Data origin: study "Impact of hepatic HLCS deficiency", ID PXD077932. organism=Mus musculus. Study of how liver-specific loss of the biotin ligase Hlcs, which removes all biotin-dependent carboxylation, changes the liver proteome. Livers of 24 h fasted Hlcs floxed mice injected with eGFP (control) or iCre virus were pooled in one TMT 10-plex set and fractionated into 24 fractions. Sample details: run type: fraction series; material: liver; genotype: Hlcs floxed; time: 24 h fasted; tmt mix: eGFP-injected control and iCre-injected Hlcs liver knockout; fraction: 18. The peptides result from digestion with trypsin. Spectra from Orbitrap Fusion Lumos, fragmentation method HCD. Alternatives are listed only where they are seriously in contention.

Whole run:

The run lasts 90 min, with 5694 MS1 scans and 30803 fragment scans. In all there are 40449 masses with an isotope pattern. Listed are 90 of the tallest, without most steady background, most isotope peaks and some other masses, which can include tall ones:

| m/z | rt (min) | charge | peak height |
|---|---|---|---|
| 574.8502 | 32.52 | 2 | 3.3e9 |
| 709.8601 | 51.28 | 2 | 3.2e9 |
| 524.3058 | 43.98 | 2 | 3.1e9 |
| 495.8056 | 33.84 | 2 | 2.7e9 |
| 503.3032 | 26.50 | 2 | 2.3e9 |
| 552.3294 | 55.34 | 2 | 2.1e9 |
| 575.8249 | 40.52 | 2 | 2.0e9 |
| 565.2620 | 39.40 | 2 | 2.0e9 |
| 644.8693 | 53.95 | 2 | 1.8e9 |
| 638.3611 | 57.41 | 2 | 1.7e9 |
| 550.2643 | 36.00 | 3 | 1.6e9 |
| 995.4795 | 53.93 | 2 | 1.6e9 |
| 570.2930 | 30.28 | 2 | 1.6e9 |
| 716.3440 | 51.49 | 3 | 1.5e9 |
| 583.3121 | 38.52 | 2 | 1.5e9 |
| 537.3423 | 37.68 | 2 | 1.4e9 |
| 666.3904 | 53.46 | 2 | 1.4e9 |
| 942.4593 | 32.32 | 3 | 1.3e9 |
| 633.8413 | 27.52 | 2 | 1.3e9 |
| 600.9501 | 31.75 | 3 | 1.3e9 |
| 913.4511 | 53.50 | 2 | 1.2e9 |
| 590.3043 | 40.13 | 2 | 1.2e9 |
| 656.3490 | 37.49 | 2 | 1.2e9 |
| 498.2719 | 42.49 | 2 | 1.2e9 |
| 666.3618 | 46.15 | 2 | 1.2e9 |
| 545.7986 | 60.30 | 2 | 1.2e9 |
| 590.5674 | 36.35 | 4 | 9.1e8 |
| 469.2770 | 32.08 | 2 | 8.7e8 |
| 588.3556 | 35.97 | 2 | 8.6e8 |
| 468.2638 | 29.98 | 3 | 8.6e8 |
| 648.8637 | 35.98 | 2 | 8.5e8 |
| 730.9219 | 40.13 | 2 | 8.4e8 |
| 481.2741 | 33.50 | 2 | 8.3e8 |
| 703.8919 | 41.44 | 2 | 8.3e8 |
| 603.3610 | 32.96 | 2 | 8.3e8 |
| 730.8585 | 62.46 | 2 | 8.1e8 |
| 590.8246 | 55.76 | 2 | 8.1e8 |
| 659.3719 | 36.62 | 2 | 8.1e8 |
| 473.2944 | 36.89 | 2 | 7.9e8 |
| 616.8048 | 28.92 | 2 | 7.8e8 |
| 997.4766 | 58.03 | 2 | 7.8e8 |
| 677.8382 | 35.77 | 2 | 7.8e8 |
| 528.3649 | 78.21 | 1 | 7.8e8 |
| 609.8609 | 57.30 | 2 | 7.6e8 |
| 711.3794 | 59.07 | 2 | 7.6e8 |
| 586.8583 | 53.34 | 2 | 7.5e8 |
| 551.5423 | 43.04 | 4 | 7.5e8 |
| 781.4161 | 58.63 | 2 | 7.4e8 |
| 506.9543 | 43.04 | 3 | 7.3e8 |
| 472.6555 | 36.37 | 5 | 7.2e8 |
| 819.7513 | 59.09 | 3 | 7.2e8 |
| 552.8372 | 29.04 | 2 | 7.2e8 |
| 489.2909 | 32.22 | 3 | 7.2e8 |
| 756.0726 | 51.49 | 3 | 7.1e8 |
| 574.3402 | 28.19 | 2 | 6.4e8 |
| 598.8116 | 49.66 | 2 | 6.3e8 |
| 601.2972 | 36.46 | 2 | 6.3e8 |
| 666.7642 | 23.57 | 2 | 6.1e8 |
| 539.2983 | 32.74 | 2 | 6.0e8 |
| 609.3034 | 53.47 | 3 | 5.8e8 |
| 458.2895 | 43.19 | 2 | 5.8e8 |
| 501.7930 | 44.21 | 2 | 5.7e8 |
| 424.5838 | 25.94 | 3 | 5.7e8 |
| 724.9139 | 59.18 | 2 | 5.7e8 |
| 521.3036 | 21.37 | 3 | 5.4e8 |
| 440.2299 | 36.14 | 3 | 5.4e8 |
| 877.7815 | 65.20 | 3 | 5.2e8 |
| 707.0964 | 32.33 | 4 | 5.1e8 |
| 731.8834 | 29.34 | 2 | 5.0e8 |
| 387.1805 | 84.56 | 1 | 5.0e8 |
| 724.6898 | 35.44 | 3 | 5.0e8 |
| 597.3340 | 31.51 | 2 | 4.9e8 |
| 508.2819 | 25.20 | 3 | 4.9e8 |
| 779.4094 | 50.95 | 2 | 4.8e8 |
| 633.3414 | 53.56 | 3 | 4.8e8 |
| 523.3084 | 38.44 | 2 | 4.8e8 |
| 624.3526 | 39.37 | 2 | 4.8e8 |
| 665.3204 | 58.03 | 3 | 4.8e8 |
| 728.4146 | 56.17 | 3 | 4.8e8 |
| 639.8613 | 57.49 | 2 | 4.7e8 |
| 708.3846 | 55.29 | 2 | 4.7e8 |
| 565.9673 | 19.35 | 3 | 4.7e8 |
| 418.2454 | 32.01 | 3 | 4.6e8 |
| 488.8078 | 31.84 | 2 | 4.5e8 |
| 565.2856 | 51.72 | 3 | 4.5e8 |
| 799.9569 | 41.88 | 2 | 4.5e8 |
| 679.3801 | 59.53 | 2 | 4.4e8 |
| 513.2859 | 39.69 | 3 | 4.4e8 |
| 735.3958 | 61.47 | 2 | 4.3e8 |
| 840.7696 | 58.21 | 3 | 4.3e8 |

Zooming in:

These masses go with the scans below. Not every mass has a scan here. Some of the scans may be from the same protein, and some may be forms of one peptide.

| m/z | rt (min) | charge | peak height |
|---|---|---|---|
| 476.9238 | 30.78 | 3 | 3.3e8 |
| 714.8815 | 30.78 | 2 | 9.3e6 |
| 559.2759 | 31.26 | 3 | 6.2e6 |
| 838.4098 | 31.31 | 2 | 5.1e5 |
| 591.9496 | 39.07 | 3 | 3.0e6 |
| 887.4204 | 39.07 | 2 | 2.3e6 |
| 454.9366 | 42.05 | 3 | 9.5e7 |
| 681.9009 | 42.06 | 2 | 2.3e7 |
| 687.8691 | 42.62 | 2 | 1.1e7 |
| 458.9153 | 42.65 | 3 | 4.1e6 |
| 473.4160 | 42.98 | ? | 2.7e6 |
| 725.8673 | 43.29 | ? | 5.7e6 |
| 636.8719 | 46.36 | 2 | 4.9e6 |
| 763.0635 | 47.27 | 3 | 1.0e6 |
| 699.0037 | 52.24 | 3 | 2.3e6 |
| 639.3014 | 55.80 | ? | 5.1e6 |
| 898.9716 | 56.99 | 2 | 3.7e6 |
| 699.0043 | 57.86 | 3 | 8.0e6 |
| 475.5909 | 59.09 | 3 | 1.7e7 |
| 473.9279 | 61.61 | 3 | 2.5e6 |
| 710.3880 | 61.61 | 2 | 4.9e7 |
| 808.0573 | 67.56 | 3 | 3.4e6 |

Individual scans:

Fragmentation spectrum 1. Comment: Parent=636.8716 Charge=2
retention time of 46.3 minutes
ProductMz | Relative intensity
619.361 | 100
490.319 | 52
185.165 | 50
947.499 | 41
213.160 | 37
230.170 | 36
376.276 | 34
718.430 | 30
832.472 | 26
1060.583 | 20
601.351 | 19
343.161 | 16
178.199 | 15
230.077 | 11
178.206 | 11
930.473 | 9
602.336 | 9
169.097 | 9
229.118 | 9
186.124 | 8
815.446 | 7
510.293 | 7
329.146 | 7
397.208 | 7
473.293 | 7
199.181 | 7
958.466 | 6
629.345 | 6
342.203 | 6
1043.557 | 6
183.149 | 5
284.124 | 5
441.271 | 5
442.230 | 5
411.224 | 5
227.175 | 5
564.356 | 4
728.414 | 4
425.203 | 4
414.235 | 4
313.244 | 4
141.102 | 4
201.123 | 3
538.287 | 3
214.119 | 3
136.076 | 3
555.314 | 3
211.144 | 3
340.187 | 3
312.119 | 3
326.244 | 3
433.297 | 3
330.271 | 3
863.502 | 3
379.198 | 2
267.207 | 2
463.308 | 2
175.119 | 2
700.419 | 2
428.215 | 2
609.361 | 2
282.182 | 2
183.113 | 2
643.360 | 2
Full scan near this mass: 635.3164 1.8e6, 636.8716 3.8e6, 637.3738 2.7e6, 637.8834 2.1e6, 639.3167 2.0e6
Candidate sequences: {"VLLDNVENK(tmt)": "99%"}
Source protein: Ubiquitin carboxyl-terminal hydrolase 7 (Usp7, Q6A4J8)
Assignments:
619.361	y3
490.319	y2
185.165	a2
947.499	y6
213.160	b2
230.170	cleaved tag
376.276	y1
718.430	y4
832.472	y5
1060.583	y7
601.351	y3-H2O
343.161	LDN internal
230.077	DN internal
930.473	y6-NH3
602.336	y3-NH3
229.118	LD internal
186.124	NV-CO internal
815.446	y5-NH3
329.146	DNV internal
473.293	y2-NH3
199.181	LL-CO internal
342.203	LLD internal
1043.557	y7-NH3
441.271	b4
442.230	LDNV internal
227.175	LL internal
201.123	LD-CO internal
538.287	b5-NH3
214.119	NV internal
555.314	b5
326.244	b3
700.419	y4-H2O

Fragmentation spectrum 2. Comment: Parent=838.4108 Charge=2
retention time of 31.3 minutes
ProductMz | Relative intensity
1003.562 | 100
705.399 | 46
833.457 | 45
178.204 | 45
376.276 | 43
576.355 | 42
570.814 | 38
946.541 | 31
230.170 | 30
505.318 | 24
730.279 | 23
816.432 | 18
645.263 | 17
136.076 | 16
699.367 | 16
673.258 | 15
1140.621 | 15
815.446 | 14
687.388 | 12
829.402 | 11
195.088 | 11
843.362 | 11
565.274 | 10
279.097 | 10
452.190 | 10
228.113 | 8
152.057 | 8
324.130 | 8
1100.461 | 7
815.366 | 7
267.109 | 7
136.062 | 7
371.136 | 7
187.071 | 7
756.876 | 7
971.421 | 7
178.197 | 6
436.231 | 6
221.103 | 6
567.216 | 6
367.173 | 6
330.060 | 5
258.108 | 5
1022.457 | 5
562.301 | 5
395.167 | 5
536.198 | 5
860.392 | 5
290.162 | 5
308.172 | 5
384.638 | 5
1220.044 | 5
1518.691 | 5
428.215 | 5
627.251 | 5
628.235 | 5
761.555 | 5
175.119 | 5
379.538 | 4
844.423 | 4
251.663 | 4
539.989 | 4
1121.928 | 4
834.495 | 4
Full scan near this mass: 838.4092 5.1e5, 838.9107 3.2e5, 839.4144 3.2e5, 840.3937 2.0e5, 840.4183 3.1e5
Candidate sequences: {"YDAGEHGLQEAEK(tmt)": "99%"}
Source protein: Ubiquitin carboxyl-terminal hydrolase 7 (Usp7, Q6A4J8)
Assignments:
1003.562	y7
705.399	y4
833.457	y5
376.276	y1
576.355	y3
570.814	y8^2+
946.541	y6
230.170	cleaved tag
505.318	y2
730.279	b7
816.432	y5-NH3
645.263	a6
136.076	imm(Y)
699.367	y11^2+
673.258	b6
1140.621	y8
815.446	y5-H2O
687.388	y4-H2O
829.402	precursor-H2O^2+
195.088	HG internal
843.362	b8
279.097	b2
324.130	GEH internal
1100.461	b10
815.366	a8
267.109	EH internal
187.071	DA internal
756.876	y12^2+
971.421	b9
436.231	HGLQ internal
258.108	QE internal
562.301	y8-NH3^2+
395.167	AGEH internal
536.198	b5
308.172	HGL internal
428.215	GLQE internal

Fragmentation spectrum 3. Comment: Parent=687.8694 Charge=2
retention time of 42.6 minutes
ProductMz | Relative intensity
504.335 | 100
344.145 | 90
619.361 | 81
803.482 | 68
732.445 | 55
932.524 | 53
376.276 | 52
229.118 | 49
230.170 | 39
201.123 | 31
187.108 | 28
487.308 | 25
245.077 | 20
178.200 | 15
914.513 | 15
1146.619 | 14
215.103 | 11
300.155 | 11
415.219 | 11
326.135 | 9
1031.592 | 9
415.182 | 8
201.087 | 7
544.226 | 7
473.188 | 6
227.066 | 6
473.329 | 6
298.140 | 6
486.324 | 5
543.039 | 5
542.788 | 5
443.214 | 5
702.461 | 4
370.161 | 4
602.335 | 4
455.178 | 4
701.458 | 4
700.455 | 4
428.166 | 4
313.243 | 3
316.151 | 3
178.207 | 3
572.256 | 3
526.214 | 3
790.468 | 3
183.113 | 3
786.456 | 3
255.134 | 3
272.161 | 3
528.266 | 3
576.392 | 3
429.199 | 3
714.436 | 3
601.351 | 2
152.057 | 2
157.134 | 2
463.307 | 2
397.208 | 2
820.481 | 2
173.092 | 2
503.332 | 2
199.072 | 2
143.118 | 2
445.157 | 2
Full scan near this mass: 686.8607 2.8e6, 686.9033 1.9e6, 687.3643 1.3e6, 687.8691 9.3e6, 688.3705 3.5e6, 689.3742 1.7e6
Candidate sequences: {"VEDVEALDQK(tmt)": "99%"}
Source protein: Glycogen phosphorylase, brain form (Pygb, Q8CI94)
Assignments:
504.335	y2
344.145	b3
619.361	y3
803.482	y5
732.445	y4
932.524	y6
376.276	y1
229.118	b2
230.170	cleaved tag
201.123	a2
187.108	DV-CO internal
487.308	y2-NH3
245.077	ED internal
914.513	y6-H2O
1146.619	y8
215.103	DV internal
300.155	VEA internal
415.219	a4
326.135	b3-H2O
1031.592	y7
415.182	DVEA internal
201.087	EA internal
473.188	EDVE internal
227.066	ED-H2O internal
486.324	y2-H2O
443.214	b4
602.335	y3-NH3
316.151	a3
572.256	b5
786.456	y5-NH3
429.199	EALD internal
714.436	y4-H2O
601.351	y3-H2O
173.092	EA-CO internal

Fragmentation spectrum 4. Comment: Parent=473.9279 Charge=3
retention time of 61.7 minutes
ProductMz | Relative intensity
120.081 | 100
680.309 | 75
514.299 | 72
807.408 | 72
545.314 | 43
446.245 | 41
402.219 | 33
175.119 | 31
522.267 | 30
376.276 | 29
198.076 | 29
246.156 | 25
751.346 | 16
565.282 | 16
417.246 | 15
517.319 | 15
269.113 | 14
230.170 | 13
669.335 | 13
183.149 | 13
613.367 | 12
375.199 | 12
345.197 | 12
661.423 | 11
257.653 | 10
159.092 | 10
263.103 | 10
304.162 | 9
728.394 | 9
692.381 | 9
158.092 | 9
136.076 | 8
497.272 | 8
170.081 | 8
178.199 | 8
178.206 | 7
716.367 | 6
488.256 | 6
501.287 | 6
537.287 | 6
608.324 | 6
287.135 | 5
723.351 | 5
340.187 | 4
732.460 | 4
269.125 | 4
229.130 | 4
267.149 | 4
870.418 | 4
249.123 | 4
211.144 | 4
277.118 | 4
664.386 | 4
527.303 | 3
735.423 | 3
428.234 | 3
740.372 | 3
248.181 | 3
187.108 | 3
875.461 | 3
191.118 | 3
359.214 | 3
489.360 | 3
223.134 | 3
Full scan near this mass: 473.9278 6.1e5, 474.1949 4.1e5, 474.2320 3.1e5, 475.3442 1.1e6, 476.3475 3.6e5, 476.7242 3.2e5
Candidate sequences: {"(tmt)-DTVFDVPIER": "99%"}
Source protein: Gamma-butyrobetaine dioxygenase (Bbox1, Q924Y0)
Assignments:
120.081	imm(F)
514.299	y4
807.408	b5
545.314	b3
446.245	b2
175.119	y1
417.246	y3
517.319	a3
230.170	cleaved tag
183.149	PI-CO internal
613.367	y5
345.197	b1
257.653	y4^2+
263.103	FD internal
304.162	y2
728.394	y6
692.381	b4
158.092	y1-NH3
497.272	y4-NH3
287.135	y2-NH3
340.187	PIE internal
211.144	PI internal
664.386	a4
527.303	b3-H2O
428.234	b2-H2O
875.461	y7

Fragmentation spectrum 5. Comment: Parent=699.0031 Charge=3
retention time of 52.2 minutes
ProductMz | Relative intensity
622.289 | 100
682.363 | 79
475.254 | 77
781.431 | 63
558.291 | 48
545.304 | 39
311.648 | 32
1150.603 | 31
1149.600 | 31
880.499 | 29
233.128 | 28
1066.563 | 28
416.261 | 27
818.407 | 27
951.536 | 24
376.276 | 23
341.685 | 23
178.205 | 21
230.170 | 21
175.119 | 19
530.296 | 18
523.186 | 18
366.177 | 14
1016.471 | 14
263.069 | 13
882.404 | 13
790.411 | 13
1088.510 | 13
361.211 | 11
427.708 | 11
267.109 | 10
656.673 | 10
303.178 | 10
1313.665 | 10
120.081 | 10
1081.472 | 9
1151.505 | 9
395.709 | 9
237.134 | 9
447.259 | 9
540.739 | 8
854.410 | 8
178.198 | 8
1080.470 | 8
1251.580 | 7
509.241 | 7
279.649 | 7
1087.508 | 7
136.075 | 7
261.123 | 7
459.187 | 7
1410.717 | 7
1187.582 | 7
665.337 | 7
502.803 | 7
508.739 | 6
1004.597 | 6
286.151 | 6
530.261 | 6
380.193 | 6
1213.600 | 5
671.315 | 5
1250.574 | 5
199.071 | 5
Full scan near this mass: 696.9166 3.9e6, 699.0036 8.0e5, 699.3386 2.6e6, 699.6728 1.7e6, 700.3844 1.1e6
Candidate sequences: {"(tmt)-MNM(ox)PYM(ox)DAVVHEIQR": "99%"}
Source protein: Cytochrome P450 2E1 (Cyp2e1, Q05421)
Assignments:
622.289	b3
682.363	y5
475.254	b2
781.431	y6
558.291	b3-CH4SO
545.304	y4
1150.603	y10-CH4SO isotope
1149.600	y10-CH4SO
880.499	y7
233.128	PY-CO internal
1066.563	y9
416.261	y3
818.407	b5-CH4SO
951.536	y8
341.685	y5^2+
230.170	cleaved tag
175.119	y1
523.186	PYM(ox)D internal
366.177	VHE internal
263.069	M(ox)D internal
882.404	b5
361.211	b1
267.109	HE internal
303.178	y2
1081.472	b7-CH4SO isotope
1151.505	b8-CH4SO
237.134	VH internal
447.259	a2
854.410	a5
1080.470	b7-CH4SO
1251.580	b9-CH4SO isotope
136.075	imm(Y)
261.123	PY internal
665.337	y5-NH3
286.151	y2-NH3
380.193	HEI internal
1213.600	y10
1250.574	b9-CH4SO

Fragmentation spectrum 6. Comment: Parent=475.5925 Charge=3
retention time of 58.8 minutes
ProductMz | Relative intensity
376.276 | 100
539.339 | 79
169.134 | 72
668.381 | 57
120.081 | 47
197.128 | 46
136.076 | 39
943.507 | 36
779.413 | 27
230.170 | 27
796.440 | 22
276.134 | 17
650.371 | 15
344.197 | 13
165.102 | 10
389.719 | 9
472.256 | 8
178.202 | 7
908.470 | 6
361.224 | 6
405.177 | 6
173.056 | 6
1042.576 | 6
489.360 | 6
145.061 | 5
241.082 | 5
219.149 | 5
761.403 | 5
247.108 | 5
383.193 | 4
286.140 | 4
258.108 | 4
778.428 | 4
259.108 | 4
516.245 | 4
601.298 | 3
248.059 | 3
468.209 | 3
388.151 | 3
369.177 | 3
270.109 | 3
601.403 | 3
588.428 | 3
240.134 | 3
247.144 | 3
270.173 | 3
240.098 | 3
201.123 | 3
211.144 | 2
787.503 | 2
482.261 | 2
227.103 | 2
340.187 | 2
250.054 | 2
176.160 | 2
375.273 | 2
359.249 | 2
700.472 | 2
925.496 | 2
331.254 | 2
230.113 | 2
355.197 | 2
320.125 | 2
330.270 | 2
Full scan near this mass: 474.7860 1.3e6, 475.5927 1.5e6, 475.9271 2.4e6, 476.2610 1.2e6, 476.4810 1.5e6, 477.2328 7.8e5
Candidate sequences: {"GDIPVFQEYK(tmt)": "99%"}
Source protein: Cytochrome P450 2E1 (Cyp2e1, Q05421)
Assignments:
376.276	y1
539.339	y2
169.134	PV-CO internal
668.381	y3
120.081	imm(F)
197.128	PV internal
136.076	imm(Y)
943.507	y5
779.413	y4-NH3
230.170	cleaved tag
796.440	y4
276.134	FQ internal
650.371	y3-H2O
344.197	PVF internal
389.719	y4-H2O^2+
472.256	y5^2+
405.177	FQE internal
173.056	b2
1042.576	y6
145.061	a2
219.149	VF-CO internal
383.193	b4
286.140	b3
258.108	QE internal
778.428	y4-H2O
601.298	PVFQE internal
247.144	VF internal
270.173	y2^2+
240.098	QE-H2O internal
211.144	IP internal
482.261	b5
359.249	y1-NH3
925.496	y5-H2O
230.113	QE-CO internal
355.197	a4

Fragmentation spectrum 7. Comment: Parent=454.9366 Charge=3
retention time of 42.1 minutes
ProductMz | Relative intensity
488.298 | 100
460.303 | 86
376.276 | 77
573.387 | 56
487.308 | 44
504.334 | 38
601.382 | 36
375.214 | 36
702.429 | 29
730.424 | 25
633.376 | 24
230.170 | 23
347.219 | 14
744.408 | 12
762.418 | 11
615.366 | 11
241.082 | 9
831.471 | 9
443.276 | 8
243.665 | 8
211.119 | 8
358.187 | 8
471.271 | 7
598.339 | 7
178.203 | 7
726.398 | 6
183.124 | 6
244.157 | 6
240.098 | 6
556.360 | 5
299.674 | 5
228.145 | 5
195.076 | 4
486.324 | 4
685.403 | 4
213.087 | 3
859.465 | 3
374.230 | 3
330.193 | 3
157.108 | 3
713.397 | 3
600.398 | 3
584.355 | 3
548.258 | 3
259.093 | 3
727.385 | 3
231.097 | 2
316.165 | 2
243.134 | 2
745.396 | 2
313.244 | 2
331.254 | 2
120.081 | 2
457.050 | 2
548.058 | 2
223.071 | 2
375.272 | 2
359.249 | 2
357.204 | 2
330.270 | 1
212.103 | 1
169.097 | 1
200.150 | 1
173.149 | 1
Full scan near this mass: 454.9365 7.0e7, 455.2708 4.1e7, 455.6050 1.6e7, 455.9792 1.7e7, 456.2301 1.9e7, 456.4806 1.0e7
Candidate sequences: {"RAFLIEEQK(tmt)": "99%"}
Source protein: Large ribosomal subunit protein eL34 (Rpl34, Q9D1R9)
Assignments:
488.298	b4
460.303	a4
376.276	y1
573.387	a5
487.308	y2-NH3
504.334	y2
601.382	b5
375.214	b3
702.429	a6
730.424	b6
633.376	y3
230.170	cleaved tag
347.219	a3
744.408	y4-H2O
762.418	y4
615.366	y3-H2O
241.082	EE-H2O internal
831.471	a7
211.119	b2-NH3
358.187	b3-NH3
471.271	b4-NH3
244.157	y2-NH3^2+
228.145	b2
486.324	y2-H2O
859.465	b7
713.397	b6-NH3
584.355	b5-NH3
259.093	EE internal
231.097	EE-CO internal
243.134	IE internal
745.396	y4-NH3
120.081	imm(F)
359.249	y1-NH3
357.204	b3-H2O
200.150	a2

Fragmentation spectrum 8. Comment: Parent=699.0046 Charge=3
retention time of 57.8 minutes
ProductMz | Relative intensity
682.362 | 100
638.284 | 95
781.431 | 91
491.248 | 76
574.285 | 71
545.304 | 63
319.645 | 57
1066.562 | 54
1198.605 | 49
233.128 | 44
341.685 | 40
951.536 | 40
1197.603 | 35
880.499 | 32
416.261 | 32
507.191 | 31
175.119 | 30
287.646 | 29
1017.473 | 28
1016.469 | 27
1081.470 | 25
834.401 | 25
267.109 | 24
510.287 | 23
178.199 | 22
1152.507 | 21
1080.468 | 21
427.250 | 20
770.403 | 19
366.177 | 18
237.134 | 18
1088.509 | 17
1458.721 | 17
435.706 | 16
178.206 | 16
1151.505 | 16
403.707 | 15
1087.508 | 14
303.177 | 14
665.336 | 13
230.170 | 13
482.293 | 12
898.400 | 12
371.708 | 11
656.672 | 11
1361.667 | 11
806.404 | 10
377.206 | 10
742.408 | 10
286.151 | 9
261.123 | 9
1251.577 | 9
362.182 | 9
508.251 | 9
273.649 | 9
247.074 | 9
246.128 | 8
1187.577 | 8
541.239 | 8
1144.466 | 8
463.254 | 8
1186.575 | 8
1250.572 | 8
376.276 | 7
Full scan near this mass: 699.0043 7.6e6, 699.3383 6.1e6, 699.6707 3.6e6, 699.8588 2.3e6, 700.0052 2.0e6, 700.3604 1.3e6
Same precursor as scan 5, but 6 min later. A modification may sit on another residue here, which would move the fragments between the two sites. The peaks in common include that scan's y3, y4, y5, y5^2+, y6, y7, y8 and y9.
Candidate sequences: {"(tmt)-M(ox)NM(ox)PYMDAVVHEIQR": "99%"}
Source protein: Cytochrome P450 2E1 (Cyp2e1, Q05421)
Assignments:
682.362	y5
638.284	b3
781.431	y6
491.248	b2
574.285	b3-CH4SO
545.304	y4
1066.562	y9
1198.605	y10 isotope
233.128	PY-CO internal
341.685	y5^2+
951.536	y8
1197.603	y10
880.499	y7
416.261	y3
507.191	PYMD internal
175.119	y1
1081.470	b7-CH4SO isotope
834.401	b5-CH4SO
267.109	HE internal
1152.507	b8-CH4SO isotope
1080.468	b7-CH4SO
427.250	b2-CH4SO
366.177	VHE internal
237.134	VH internal
1151.505	b8-CH4SO
303.177	y2
665.336	y5-NH3
230.170	cleaved tag
898.400	b5
377.206	b1
286.151	y2-NH3
261.123	PY internal
1251.577	b9-CH4SO isotope
508.251	HEIQ internal
247.074	MD internal
1144.466	b7
463.254	a2
1250.572	b9-CH4SO

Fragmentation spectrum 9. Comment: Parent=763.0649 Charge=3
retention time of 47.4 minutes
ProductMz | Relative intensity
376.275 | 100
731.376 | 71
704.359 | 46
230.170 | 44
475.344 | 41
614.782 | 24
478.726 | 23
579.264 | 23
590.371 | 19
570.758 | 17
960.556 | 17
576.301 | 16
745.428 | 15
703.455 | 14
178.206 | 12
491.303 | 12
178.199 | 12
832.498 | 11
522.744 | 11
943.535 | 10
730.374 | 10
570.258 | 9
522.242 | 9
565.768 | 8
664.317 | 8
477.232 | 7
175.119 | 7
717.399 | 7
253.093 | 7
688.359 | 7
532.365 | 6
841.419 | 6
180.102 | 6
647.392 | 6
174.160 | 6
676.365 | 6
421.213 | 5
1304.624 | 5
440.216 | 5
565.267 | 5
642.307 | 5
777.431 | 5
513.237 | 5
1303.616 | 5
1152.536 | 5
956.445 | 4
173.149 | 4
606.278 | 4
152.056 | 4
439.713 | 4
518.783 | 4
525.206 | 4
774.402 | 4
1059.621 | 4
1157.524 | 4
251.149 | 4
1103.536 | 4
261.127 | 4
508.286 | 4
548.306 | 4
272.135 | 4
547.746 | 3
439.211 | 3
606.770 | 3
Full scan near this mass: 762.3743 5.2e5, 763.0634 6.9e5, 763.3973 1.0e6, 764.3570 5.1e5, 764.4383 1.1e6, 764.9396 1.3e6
Candidate sequences: {"(tmt)-C(cam)SVQHDSNAVQELDVK(tmt)": "99%"}
Source protein: Ig-like domain-containing protein (Q9DCD9)
Assignments:
376.275	y1
704.359	b4
230.170	cleaved tag
475.344	y2
614.782	b9^2+
478.726	b6^2+
579.264	b8^2+
590.371	y3
960.556	y6
576.301	b3
703.455	y4
832.498	y5
522.744	b7^2+ isotope
943.535	y6-NH3
570.258	b8-H2O^2+
522.242	b7^2+
664.317	b10^2+
477.232	b2
253.093	HD internal
841.419	b5
676.365	a4
421.213	b5^2+
513.237	b7-H2O^2+
956.445	b6
1059.621	y7
1157.524	b8
548.306	a3

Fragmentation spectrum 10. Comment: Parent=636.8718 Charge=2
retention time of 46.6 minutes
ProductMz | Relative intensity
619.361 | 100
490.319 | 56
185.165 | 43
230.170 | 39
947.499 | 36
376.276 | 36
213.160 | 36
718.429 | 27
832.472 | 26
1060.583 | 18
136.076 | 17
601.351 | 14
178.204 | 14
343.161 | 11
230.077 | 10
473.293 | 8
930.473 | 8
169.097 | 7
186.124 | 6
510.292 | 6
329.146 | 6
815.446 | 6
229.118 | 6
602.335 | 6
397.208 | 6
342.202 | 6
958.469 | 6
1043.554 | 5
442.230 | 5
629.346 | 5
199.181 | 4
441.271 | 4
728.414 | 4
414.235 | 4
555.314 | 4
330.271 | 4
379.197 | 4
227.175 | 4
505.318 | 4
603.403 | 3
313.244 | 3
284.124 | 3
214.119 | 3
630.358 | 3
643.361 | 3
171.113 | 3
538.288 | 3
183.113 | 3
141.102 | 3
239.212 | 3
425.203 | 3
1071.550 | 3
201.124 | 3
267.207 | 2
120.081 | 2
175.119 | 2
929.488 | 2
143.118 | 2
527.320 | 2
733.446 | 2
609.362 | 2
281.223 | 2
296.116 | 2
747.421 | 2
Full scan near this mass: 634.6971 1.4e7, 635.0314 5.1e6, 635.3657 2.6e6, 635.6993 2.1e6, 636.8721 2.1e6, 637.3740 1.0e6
Same precursor as scan 1 and at about the same time. The peaks in common include scan 1's b5, y1, y2, y3, y4, y5, y6 and y7.
Candidate sequences: {"VLLDNVENK(tmt)": "99%"}
Source protein: Ubiquitin carboxyl-terminal hydrolase 7 (Usp7, Q6A4J8)
Assignments:
619.361	y3
490.319	y2
185.165	a2
230.170	cleaved tag
947.499	y6
376.276	y1
213.160	b2
718.429	y4
832.472	y5
1060.583	y7
601.351	y3-H2O
343.161	LDN internal
230.077	DN internal
473.293	y2-NH3
930.473	y6-NH3
186.124	NV-CO internal
329.146	DNV internal
815.446	y5-NH3
229.118	LD internal
602.335	y3-NH3
342.202	LLD internal
1043.554	y7-NH3
442.230	LDNV internal
199.181	LL-CO internal
441.271	b4
555.314	b5
227.175	LL internal
214.119	NV internal
538.288	b5-NH3
201.124	LD-CO internal
929.488	y6-H2O
527.320	a5

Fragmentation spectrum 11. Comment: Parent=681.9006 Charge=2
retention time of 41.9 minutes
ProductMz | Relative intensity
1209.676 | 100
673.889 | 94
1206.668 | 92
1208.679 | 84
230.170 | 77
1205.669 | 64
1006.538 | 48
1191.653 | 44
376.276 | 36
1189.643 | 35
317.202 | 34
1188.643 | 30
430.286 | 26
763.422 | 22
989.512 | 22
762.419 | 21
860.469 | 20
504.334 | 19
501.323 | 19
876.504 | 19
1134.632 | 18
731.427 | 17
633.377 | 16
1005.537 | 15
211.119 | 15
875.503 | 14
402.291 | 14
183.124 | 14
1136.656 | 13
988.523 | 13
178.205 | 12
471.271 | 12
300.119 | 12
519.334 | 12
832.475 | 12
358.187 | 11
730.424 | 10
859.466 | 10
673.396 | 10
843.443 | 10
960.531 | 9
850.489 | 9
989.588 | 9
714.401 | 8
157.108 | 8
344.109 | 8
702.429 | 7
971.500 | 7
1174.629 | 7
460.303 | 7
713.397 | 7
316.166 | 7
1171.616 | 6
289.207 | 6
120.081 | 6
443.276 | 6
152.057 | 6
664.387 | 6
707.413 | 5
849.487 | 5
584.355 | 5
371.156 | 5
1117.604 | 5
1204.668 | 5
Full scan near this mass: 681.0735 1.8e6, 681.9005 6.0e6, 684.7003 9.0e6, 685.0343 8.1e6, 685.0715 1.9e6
Same neutral mass as scan 7, at another charge and at about the same time. Shared peaks include that scan's b6, b7, y1, y2, y3 and y4.
Candidate sequences: {"RAFLIEEQK(tmt)": "90%"}
Source protein: Large ribosomal subunit protein eL34 (Rpl34, Q9D1R9)
Assignments:
230.170	cleaved tag
376.276	y1
762.419	y4
504.334	y2
633.377	y3
211.119	b2-NH3
875.503	y5
471.271	b4-NH3
358.187	b3-NH3
730.424	b6
859.466	b7
702.429	a6
713.397	b6-NH3
120.081	imm(F)
584.355	b5-NH3

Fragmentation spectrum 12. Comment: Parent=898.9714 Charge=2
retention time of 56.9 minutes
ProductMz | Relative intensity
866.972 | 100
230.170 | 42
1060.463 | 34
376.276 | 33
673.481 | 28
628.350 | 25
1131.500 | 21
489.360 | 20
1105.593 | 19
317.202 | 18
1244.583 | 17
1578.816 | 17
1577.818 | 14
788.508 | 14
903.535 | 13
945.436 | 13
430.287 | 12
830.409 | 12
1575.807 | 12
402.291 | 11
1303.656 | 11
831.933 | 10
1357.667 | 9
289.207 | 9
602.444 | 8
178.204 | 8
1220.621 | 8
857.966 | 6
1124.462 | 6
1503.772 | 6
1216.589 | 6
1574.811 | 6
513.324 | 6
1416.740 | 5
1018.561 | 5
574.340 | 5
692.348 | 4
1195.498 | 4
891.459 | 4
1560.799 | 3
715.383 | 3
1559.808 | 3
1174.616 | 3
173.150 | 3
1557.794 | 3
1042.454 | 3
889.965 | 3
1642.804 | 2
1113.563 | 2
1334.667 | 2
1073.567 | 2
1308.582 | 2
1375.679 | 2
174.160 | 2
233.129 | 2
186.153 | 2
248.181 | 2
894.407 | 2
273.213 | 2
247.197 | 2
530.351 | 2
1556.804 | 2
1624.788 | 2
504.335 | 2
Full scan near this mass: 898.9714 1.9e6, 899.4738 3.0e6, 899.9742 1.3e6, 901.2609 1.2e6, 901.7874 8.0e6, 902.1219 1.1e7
Candidate sequences: {"(tmt)-SLM(ox)DSDDDALLK(tmt)": "99%"}
Source protein: Short-chain dehydrogenase/reductase 3 (Dhrs3, O88876)
Assignments:
866.972	precursor-CH4SO^2+
230.170	cleaved tag
1060.463	b8-CH4SO
376.276	y1
673.481	y4
628.350	b4-CH4SO
1131.500	b9-CH4SO
489.360	y2
1105.593	y8
317.202	b1
1244.583	b10-CH4SO
788.508	y5
903.535	y6
945.436	b7-CH4SO
430.287	b2
830.409	b6-CH4SO
402.291	a2
1303.656	y10-CH4SO
1357.667	b11-CH4SO
289.207	a1
602.444	y3
1220.621	y9
1124.462	b8
513.324	b3-CH4SO
1416.740	y11-CH4SO
1018.561	y7
692.348	b4
1195.498	b9
715.383	b5-CH4SO
889.965	precursor-H2O^2+
1308.582	b10
894.407	b6

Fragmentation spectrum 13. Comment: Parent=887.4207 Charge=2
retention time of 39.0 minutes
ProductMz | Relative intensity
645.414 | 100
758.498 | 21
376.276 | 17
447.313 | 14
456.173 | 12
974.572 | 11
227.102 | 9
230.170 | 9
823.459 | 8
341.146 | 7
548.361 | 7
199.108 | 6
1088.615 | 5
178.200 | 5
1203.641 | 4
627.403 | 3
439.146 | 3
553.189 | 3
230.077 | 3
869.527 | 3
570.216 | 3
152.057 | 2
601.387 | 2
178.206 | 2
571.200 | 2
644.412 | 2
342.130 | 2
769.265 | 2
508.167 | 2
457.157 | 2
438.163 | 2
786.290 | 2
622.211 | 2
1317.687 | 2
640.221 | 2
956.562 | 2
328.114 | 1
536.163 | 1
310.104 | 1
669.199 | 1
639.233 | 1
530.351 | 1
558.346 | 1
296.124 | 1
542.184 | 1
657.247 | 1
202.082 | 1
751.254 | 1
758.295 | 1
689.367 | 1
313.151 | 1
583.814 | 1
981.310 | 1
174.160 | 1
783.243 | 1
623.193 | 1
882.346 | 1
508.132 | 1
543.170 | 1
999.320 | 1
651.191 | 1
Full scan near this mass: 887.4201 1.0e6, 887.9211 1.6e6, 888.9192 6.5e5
Candidate sequences: {"DDPENDNSELPTAK(tmt)": "99%"}
Source protein: Ubiquitin carboxyl-terminal hydrolase 7 (Usp7, Q6A4J8)
Assignments:
645.414	y4
758.498	y5
376.276	y1
447.313	y2
456.173	DPEN internal
974.572	y7
227.102	PE internal
230.170	cleaved tag
341.146	PEN internal
548.361	y3
199.108	PT internal
1088.615	y8
1203.641	y9
627.403	y4-H2O
439.146	b4-H2O
553.189	b5-H2O
230.077	ND internal
869.527	y6-H2O
570.216	PENDN internal
571.200	b5
342.130	DPE internal
457.157	b4
1317.687	y10
956.562	y7-H2O
328.114	b3
310.104	b3-H2O
669.199	b6-NH3
530.351	y3-H2O
657.247	PENDNS internal
202.082	NS internal
783.243	b7-NH3
999.320	b9-NH3

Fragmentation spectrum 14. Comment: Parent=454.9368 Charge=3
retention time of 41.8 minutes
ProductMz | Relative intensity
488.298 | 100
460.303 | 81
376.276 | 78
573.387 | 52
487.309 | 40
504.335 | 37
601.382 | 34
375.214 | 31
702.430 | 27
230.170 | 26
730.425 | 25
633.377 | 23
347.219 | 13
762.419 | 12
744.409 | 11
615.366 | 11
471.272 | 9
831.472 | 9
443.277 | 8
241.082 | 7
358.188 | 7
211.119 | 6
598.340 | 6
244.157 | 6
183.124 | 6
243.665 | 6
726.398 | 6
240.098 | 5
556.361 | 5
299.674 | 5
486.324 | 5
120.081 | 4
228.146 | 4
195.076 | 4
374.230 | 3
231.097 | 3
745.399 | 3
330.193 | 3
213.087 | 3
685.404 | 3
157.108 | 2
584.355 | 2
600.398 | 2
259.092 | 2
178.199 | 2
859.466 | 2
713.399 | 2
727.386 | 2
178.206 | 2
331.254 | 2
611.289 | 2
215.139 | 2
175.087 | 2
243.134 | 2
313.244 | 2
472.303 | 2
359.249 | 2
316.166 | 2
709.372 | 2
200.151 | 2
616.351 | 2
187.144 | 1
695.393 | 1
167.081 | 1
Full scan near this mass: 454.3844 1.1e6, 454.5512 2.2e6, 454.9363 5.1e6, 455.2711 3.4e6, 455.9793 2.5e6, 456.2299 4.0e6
Same precursor as scan 7 and at about the same time. Shared peaks include that scan's b4, b5, b6, b7, y1, y2, y3 and y4.
Candidate sequences: {"RAFLIEEQK(tmt)": "99%"}
Source protein: Large ribosomal subunit protein eL34 (Rpl34, Q9D1R9)
Assignments:
488.298	b4
460.303	a4
376.276	y1
573.387	a5
487.309	y2-NH3
504.335	y2
601.382	b5
375.214	b3
702.430	a6
230.170	cleaved tag
730.425	b6
633.377	y3
347.219	a3
762.419	y4
744.409	y4-H2O
615.366	y3-H2O
471.272	b4-NH3
831.472	a7
241.082	EE-H2O internal
358.188	b3-NH3
211.119	b2-NH3
244.157	y2-NH3^2+
486.324	y2-H2O
120.081	imm(F)
228.146	b2
231.097	EE-CO internal
745.399	y4-NH3
584.355	b5-NH3
259.092	EE internal
859.466	b7
713.399	b6-NH3
215.139	IE-CO internal
243.134	IE internal
359.249	y1-NH3
200.151	a2
616.351	y3-NH3

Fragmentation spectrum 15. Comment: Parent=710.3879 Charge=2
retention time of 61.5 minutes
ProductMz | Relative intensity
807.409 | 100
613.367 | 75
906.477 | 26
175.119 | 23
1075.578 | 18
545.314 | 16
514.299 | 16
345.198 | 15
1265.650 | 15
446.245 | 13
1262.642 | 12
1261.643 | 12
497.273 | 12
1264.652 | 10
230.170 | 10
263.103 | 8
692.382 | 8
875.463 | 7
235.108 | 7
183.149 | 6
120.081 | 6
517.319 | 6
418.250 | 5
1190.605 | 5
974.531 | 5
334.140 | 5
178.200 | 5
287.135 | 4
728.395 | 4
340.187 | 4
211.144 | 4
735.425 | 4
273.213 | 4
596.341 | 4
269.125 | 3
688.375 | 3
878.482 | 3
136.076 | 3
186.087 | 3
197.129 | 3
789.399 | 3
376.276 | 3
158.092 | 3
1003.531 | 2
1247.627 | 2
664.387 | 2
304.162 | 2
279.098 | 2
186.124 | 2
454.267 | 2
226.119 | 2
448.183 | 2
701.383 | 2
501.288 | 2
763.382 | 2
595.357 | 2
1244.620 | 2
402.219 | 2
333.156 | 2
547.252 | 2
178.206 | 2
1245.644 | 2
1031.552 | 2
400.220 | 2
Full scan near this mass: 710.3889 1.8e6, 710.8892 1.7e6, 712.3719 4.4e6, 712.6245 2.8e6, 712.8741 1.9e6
The same neutral mass as scan 4, in a different charge state and at about the same time. The peaks in common include that scan's b4, b5, y1, y2, y4, y5, y6 and y7.
Candidate sequences: {"(tmt)-DTVFDVPIER": "99%"}
Source protein: Gamma-butyrobetaine dioxygenase (Bbox1, Q924Y0)
Assignments:
807.409	b5
613.367	y5
906.477	b6
175.119	y1
1075.578	y9
545.314	b3
514.299	y4
345.198	b1
446.245	b2
497.273	y4-NH3
230.170	cleaved tag
263.103	FD internal
692.382	b4
875.463	y7
235.108	FD-CO internal
183.149	PI-CO internal
120.081	imm(F)
517.319	a3
418.250	a2
974.531	y8
287.135	y2-NH3
728.395	y6
340.187	PIE internal
211.144	PI internal
596.341	y5-NH3
878.482	a6
197.129	VP internal
789.399	b5-H2O
158.092	y1-NH3
1003.531	b7
664.387	a4
304.162	y2
701.383	precursor-H2O^2+
595.357	y5-H2O
400.220	y3-NH3

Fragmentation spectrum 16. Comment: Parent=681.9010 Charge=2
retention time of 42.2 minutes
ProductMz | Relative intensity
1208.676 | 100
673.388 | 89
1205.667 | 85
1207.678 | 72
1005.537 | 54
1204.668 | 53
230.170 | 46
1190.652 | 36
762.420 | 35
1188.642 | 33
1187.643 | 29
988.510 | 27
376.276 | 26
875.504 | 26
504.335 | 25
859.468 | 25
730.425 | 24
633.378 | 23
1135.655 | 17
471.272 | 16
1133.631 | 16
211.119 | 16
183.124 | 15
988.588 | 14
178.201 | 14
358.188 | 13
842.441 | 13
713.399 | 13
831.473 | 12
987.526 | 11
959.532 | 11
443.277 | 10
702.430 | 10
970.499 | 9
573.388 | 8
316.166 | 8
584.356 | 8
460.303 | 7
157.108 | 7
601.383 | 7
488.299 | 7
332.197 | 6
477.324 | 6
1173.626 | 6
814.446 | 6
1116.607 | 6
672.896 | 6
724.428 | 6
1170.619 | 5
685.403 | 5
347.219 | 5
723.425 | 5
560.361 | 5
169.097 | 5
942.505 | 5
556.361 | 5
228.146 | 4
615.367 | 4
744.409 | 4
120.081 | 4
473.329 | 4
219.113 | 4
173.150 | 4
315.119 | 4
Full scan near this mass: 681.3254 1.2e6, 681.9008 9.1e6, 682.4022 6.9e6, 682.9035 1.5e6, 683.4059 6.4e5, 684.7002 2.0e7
Same neutral mass as scan 7, in a different charge state and at about the same time. Shared peaks include that scan's b4, b5, b6, b7, y1, y2, y3 and y4.
Candidate sequences: {"RAFLIEEQK(tmt)": "99%"}
Source protein: Large ribosomal subunit protein eL34 (Rpl34, Q9D1R9)
Assignments:
673.388	precursor-NH3^2+
230.170	cleaved tag
762.420	y4
376.276	y1
875.504	y5
504.335	y2
859.468	b7
730.425	b6
633.378	y3
1135.655	y7
471.272	b4-NH3
211.119	b2-NH3
988.588	y6
358.188	b3-NH3
842.441	b7-NH3
713.399	b6-NH3
831.473	a7
987.526	b8
959.532	a8
702.430	a6
970.499	b8-NH3
573.388	a5
584.356	b5-NH3
460.303	a4
601.383	b5
488.299	b4
332.197	AFL internal
672.896	precursor-H2O^2+
347.219	a3
228.146	b2
615.367	y3-H2O
744.409	y4-H2O
120.081	imm(F)

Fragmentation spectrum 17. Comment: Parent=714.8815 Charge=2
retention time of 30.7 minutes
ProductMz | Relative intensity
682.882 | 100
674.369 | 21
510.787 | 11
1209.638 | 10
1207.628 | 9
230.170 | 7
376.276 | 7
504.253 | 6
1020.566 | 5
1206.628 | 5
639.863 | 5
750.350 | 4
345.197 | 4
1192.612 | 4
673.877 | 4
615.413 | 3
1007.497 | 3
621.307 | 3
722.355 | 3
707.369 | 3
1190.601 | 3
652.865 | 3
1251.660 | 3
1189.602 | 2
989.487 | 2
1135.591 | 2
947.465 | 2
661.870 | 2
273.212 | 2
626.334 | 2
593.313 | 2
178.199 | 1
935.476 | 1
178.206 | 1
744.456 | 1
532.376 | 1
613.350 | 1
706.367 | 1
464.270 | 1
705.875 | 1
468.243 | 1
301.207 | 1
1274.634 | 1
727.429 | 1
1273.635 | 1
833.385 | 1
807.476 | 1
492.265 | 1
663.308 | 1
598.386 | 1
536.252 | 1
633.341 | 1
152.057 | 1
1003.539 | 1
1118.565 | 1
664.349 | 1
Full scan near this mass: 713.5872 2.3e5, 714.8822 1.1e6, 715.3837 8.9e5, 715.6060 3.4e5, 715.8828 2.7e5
Candidate sequences: {"(tmt)-DFEEM(ox)RK(tmt)": "90%"}
Source protein: Cytochrome c oxidase subunit 6C (Cox6c, Q9CPQ1)
Assignments:
682.882	precursor-CH4SO^2+
230.170	cleaved tag
376.276	y1
1020.566	y6-CH4SO
750.350	b4
345.197	b1
615.413	y3-CH4SO
621.307	b3
722.355	a4
989.487	b6-CH4SO
593.313	a3
744.456	y4-CH4SO
532.376	y2
706.367	precursor-NH3^2+
464.270	a2
705.875	precursor-H2O^2+
833.385	b5-CH4SO
492.265	b2

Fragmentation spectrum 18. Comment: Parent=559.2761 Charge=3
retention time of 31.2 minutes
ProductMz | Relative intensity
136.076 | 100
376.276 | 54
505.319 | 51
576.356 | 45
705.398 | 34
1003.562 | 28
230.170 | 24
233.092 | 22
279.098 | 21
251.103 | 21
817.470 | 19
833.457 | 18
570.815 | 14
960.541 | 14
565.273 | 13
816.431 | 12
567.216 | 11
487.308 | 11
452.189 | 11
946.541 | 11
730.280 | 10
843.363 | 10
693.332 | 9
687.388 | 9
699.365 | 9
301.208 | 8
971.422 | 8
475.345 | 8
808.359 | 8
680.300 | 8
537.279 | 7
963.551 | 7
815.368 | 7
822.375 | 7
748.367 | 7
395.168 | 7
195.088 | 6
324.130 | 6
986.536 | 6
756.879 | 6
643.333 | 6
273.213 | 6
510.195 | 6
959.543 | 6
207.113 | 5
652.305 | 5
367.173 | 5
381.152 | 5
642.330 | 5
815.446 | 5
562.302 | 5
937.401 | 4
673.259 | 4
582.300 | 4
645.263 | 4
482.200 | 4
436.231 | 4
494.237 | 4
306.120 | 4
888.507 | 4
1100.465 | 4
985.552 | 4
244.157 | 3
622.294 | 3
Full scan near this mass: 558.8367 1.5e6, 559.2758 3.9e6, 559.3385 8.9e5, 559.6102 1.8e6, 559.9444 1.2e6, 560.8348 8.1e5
Same neutral mass as scan 2, at another charge and at about the same time. The peaks in common include that scan's y3, y4, y5, y6, y7, y8^2+, y11^2+ and y12^2+.
Candidate sequences: {"YDAGEHGLQEAEK(tmt)": "99%"}
Source protein: Ubiquitin carboxyl-terminal hydrolase 7 (Usp7, Q6A4J8)
Assignments:
136.076	imm(Y)
376.276	y1
505.319	y2
576.356	y3
705.398	y4
1003.562	y7
230.170	cleaved tag
279.098	b2
251.103	a2
833.457	y5
570.815	y8^2+
816.431	y5-NH3
487.308	y2-H2O
946.541	y6
730.280	b7
843.363	b8
687.388	y4-H2O
699.365	y11^2+
971.422	b9
815.368	a8
748.367	y12-NH3^2+
395.168	AGEH internal
195.088	HG internal
324.130	GEH internal
986.536	y7-NH3
756.879	y12^2+
381.152	GEHG internal
815.446	y5-H2O
562.302	y8-NH3^2+
673.259	b6
645.263	a6
436.231	HGLQ internal
306.120	GEH-H2O internal
1100.465	b10
985.552	y7-H2O
244.157	y2-H2O^2+

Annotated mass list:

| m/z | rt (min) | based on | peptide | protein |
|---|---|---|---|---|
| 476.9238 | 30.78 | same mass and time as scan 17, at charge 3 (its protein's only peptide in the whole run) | (tmt)-DFEEM(ox)RK(tmt) | Cox6c (rests on one peptide) |
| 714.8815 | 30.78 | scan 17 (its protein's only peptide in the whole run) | (tmt)-DFEEM(ox)RK(tmt) | Cox6c (rests on one peptide) |
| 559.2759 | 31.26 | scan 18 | YDAGEHGLQEAEK(tmt) | Usp7 |
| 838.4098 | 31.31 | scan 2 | YDAGEHGLQEAEK(tmt) | Usp7 |
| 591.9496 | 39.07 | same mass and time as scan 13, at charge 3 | DDPENDNSELPTAK(tmt) | Usp7 |
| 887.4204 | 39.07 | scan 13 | DDPENDNSELPTAK(tmt) | Usp7 |
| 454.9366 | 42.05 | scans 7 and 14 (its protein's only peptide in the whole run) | RAFLIEEQK(tmt) | Rpl34 (rests on one peptide) |
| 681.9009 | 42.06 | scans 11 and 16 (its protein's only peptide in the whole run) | RAFLIEEQK(tmt) | Rpl34 (rests on one peptide) |
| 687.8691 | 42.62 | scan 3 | VEDVEALDQK(tmt) | Pygb |
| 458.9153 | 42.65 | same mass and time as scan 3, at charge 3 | VEDVEALDQK(tmt) | Pygb |
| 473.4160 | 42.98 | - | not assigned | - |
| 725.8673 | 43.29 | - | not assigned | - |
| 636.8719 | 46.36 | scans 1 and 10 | VLLDNVENK(tmt) | Usp7 |
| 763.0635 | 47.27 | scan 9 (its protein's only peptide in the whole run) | (tmt)-C(cam)SVQHDSNAVQELDVK(tmt) | Ig-like domain-containing protein (Q9DCD9) (rests on one peptide) |
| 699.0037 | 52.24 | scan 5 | (tmt)-MNM(ox)PYM(ox)DAVVHEIQR | Cyp2e1 |
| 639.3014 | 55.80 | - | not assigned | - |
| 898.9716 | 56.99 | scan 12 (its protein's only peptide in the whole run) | (tmt)-SLM(ox)DSDDDALLK(tmt) | Dhrs3 (rests on one peptide) |
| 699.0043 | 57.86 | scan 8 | (tmt)-M(ox)NM(ox)PYMDAVVHEIQR | Cyp2e1 |
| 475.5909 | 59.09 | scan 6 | GDIPVFQEYK(tmt) | Cyp2e1 |
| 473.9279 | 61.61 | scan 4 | (tmt)-DTVFDVPIER | Bbox1 |
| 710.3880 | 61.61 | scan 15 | (tmt)-DTVFDVPIER | Bbox1 |
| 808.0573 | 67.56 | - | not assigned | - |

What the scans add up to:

- Scans 1, 2, 10, 13 and 18: 3 peptides of Ubiquitin carboxyl-terminal hydrolase 7 (Usp7, Q6A4J8). These scans cover residues 303-311, 380-392 and 772-785 of its 1103 residues.
- Scans 5, 6 and 8: 2 peptides of Cytochrome P450 2E1 (Cyp2e1, Q05421). These scans cover residues 101-110 and 345-359 of its 493 residues.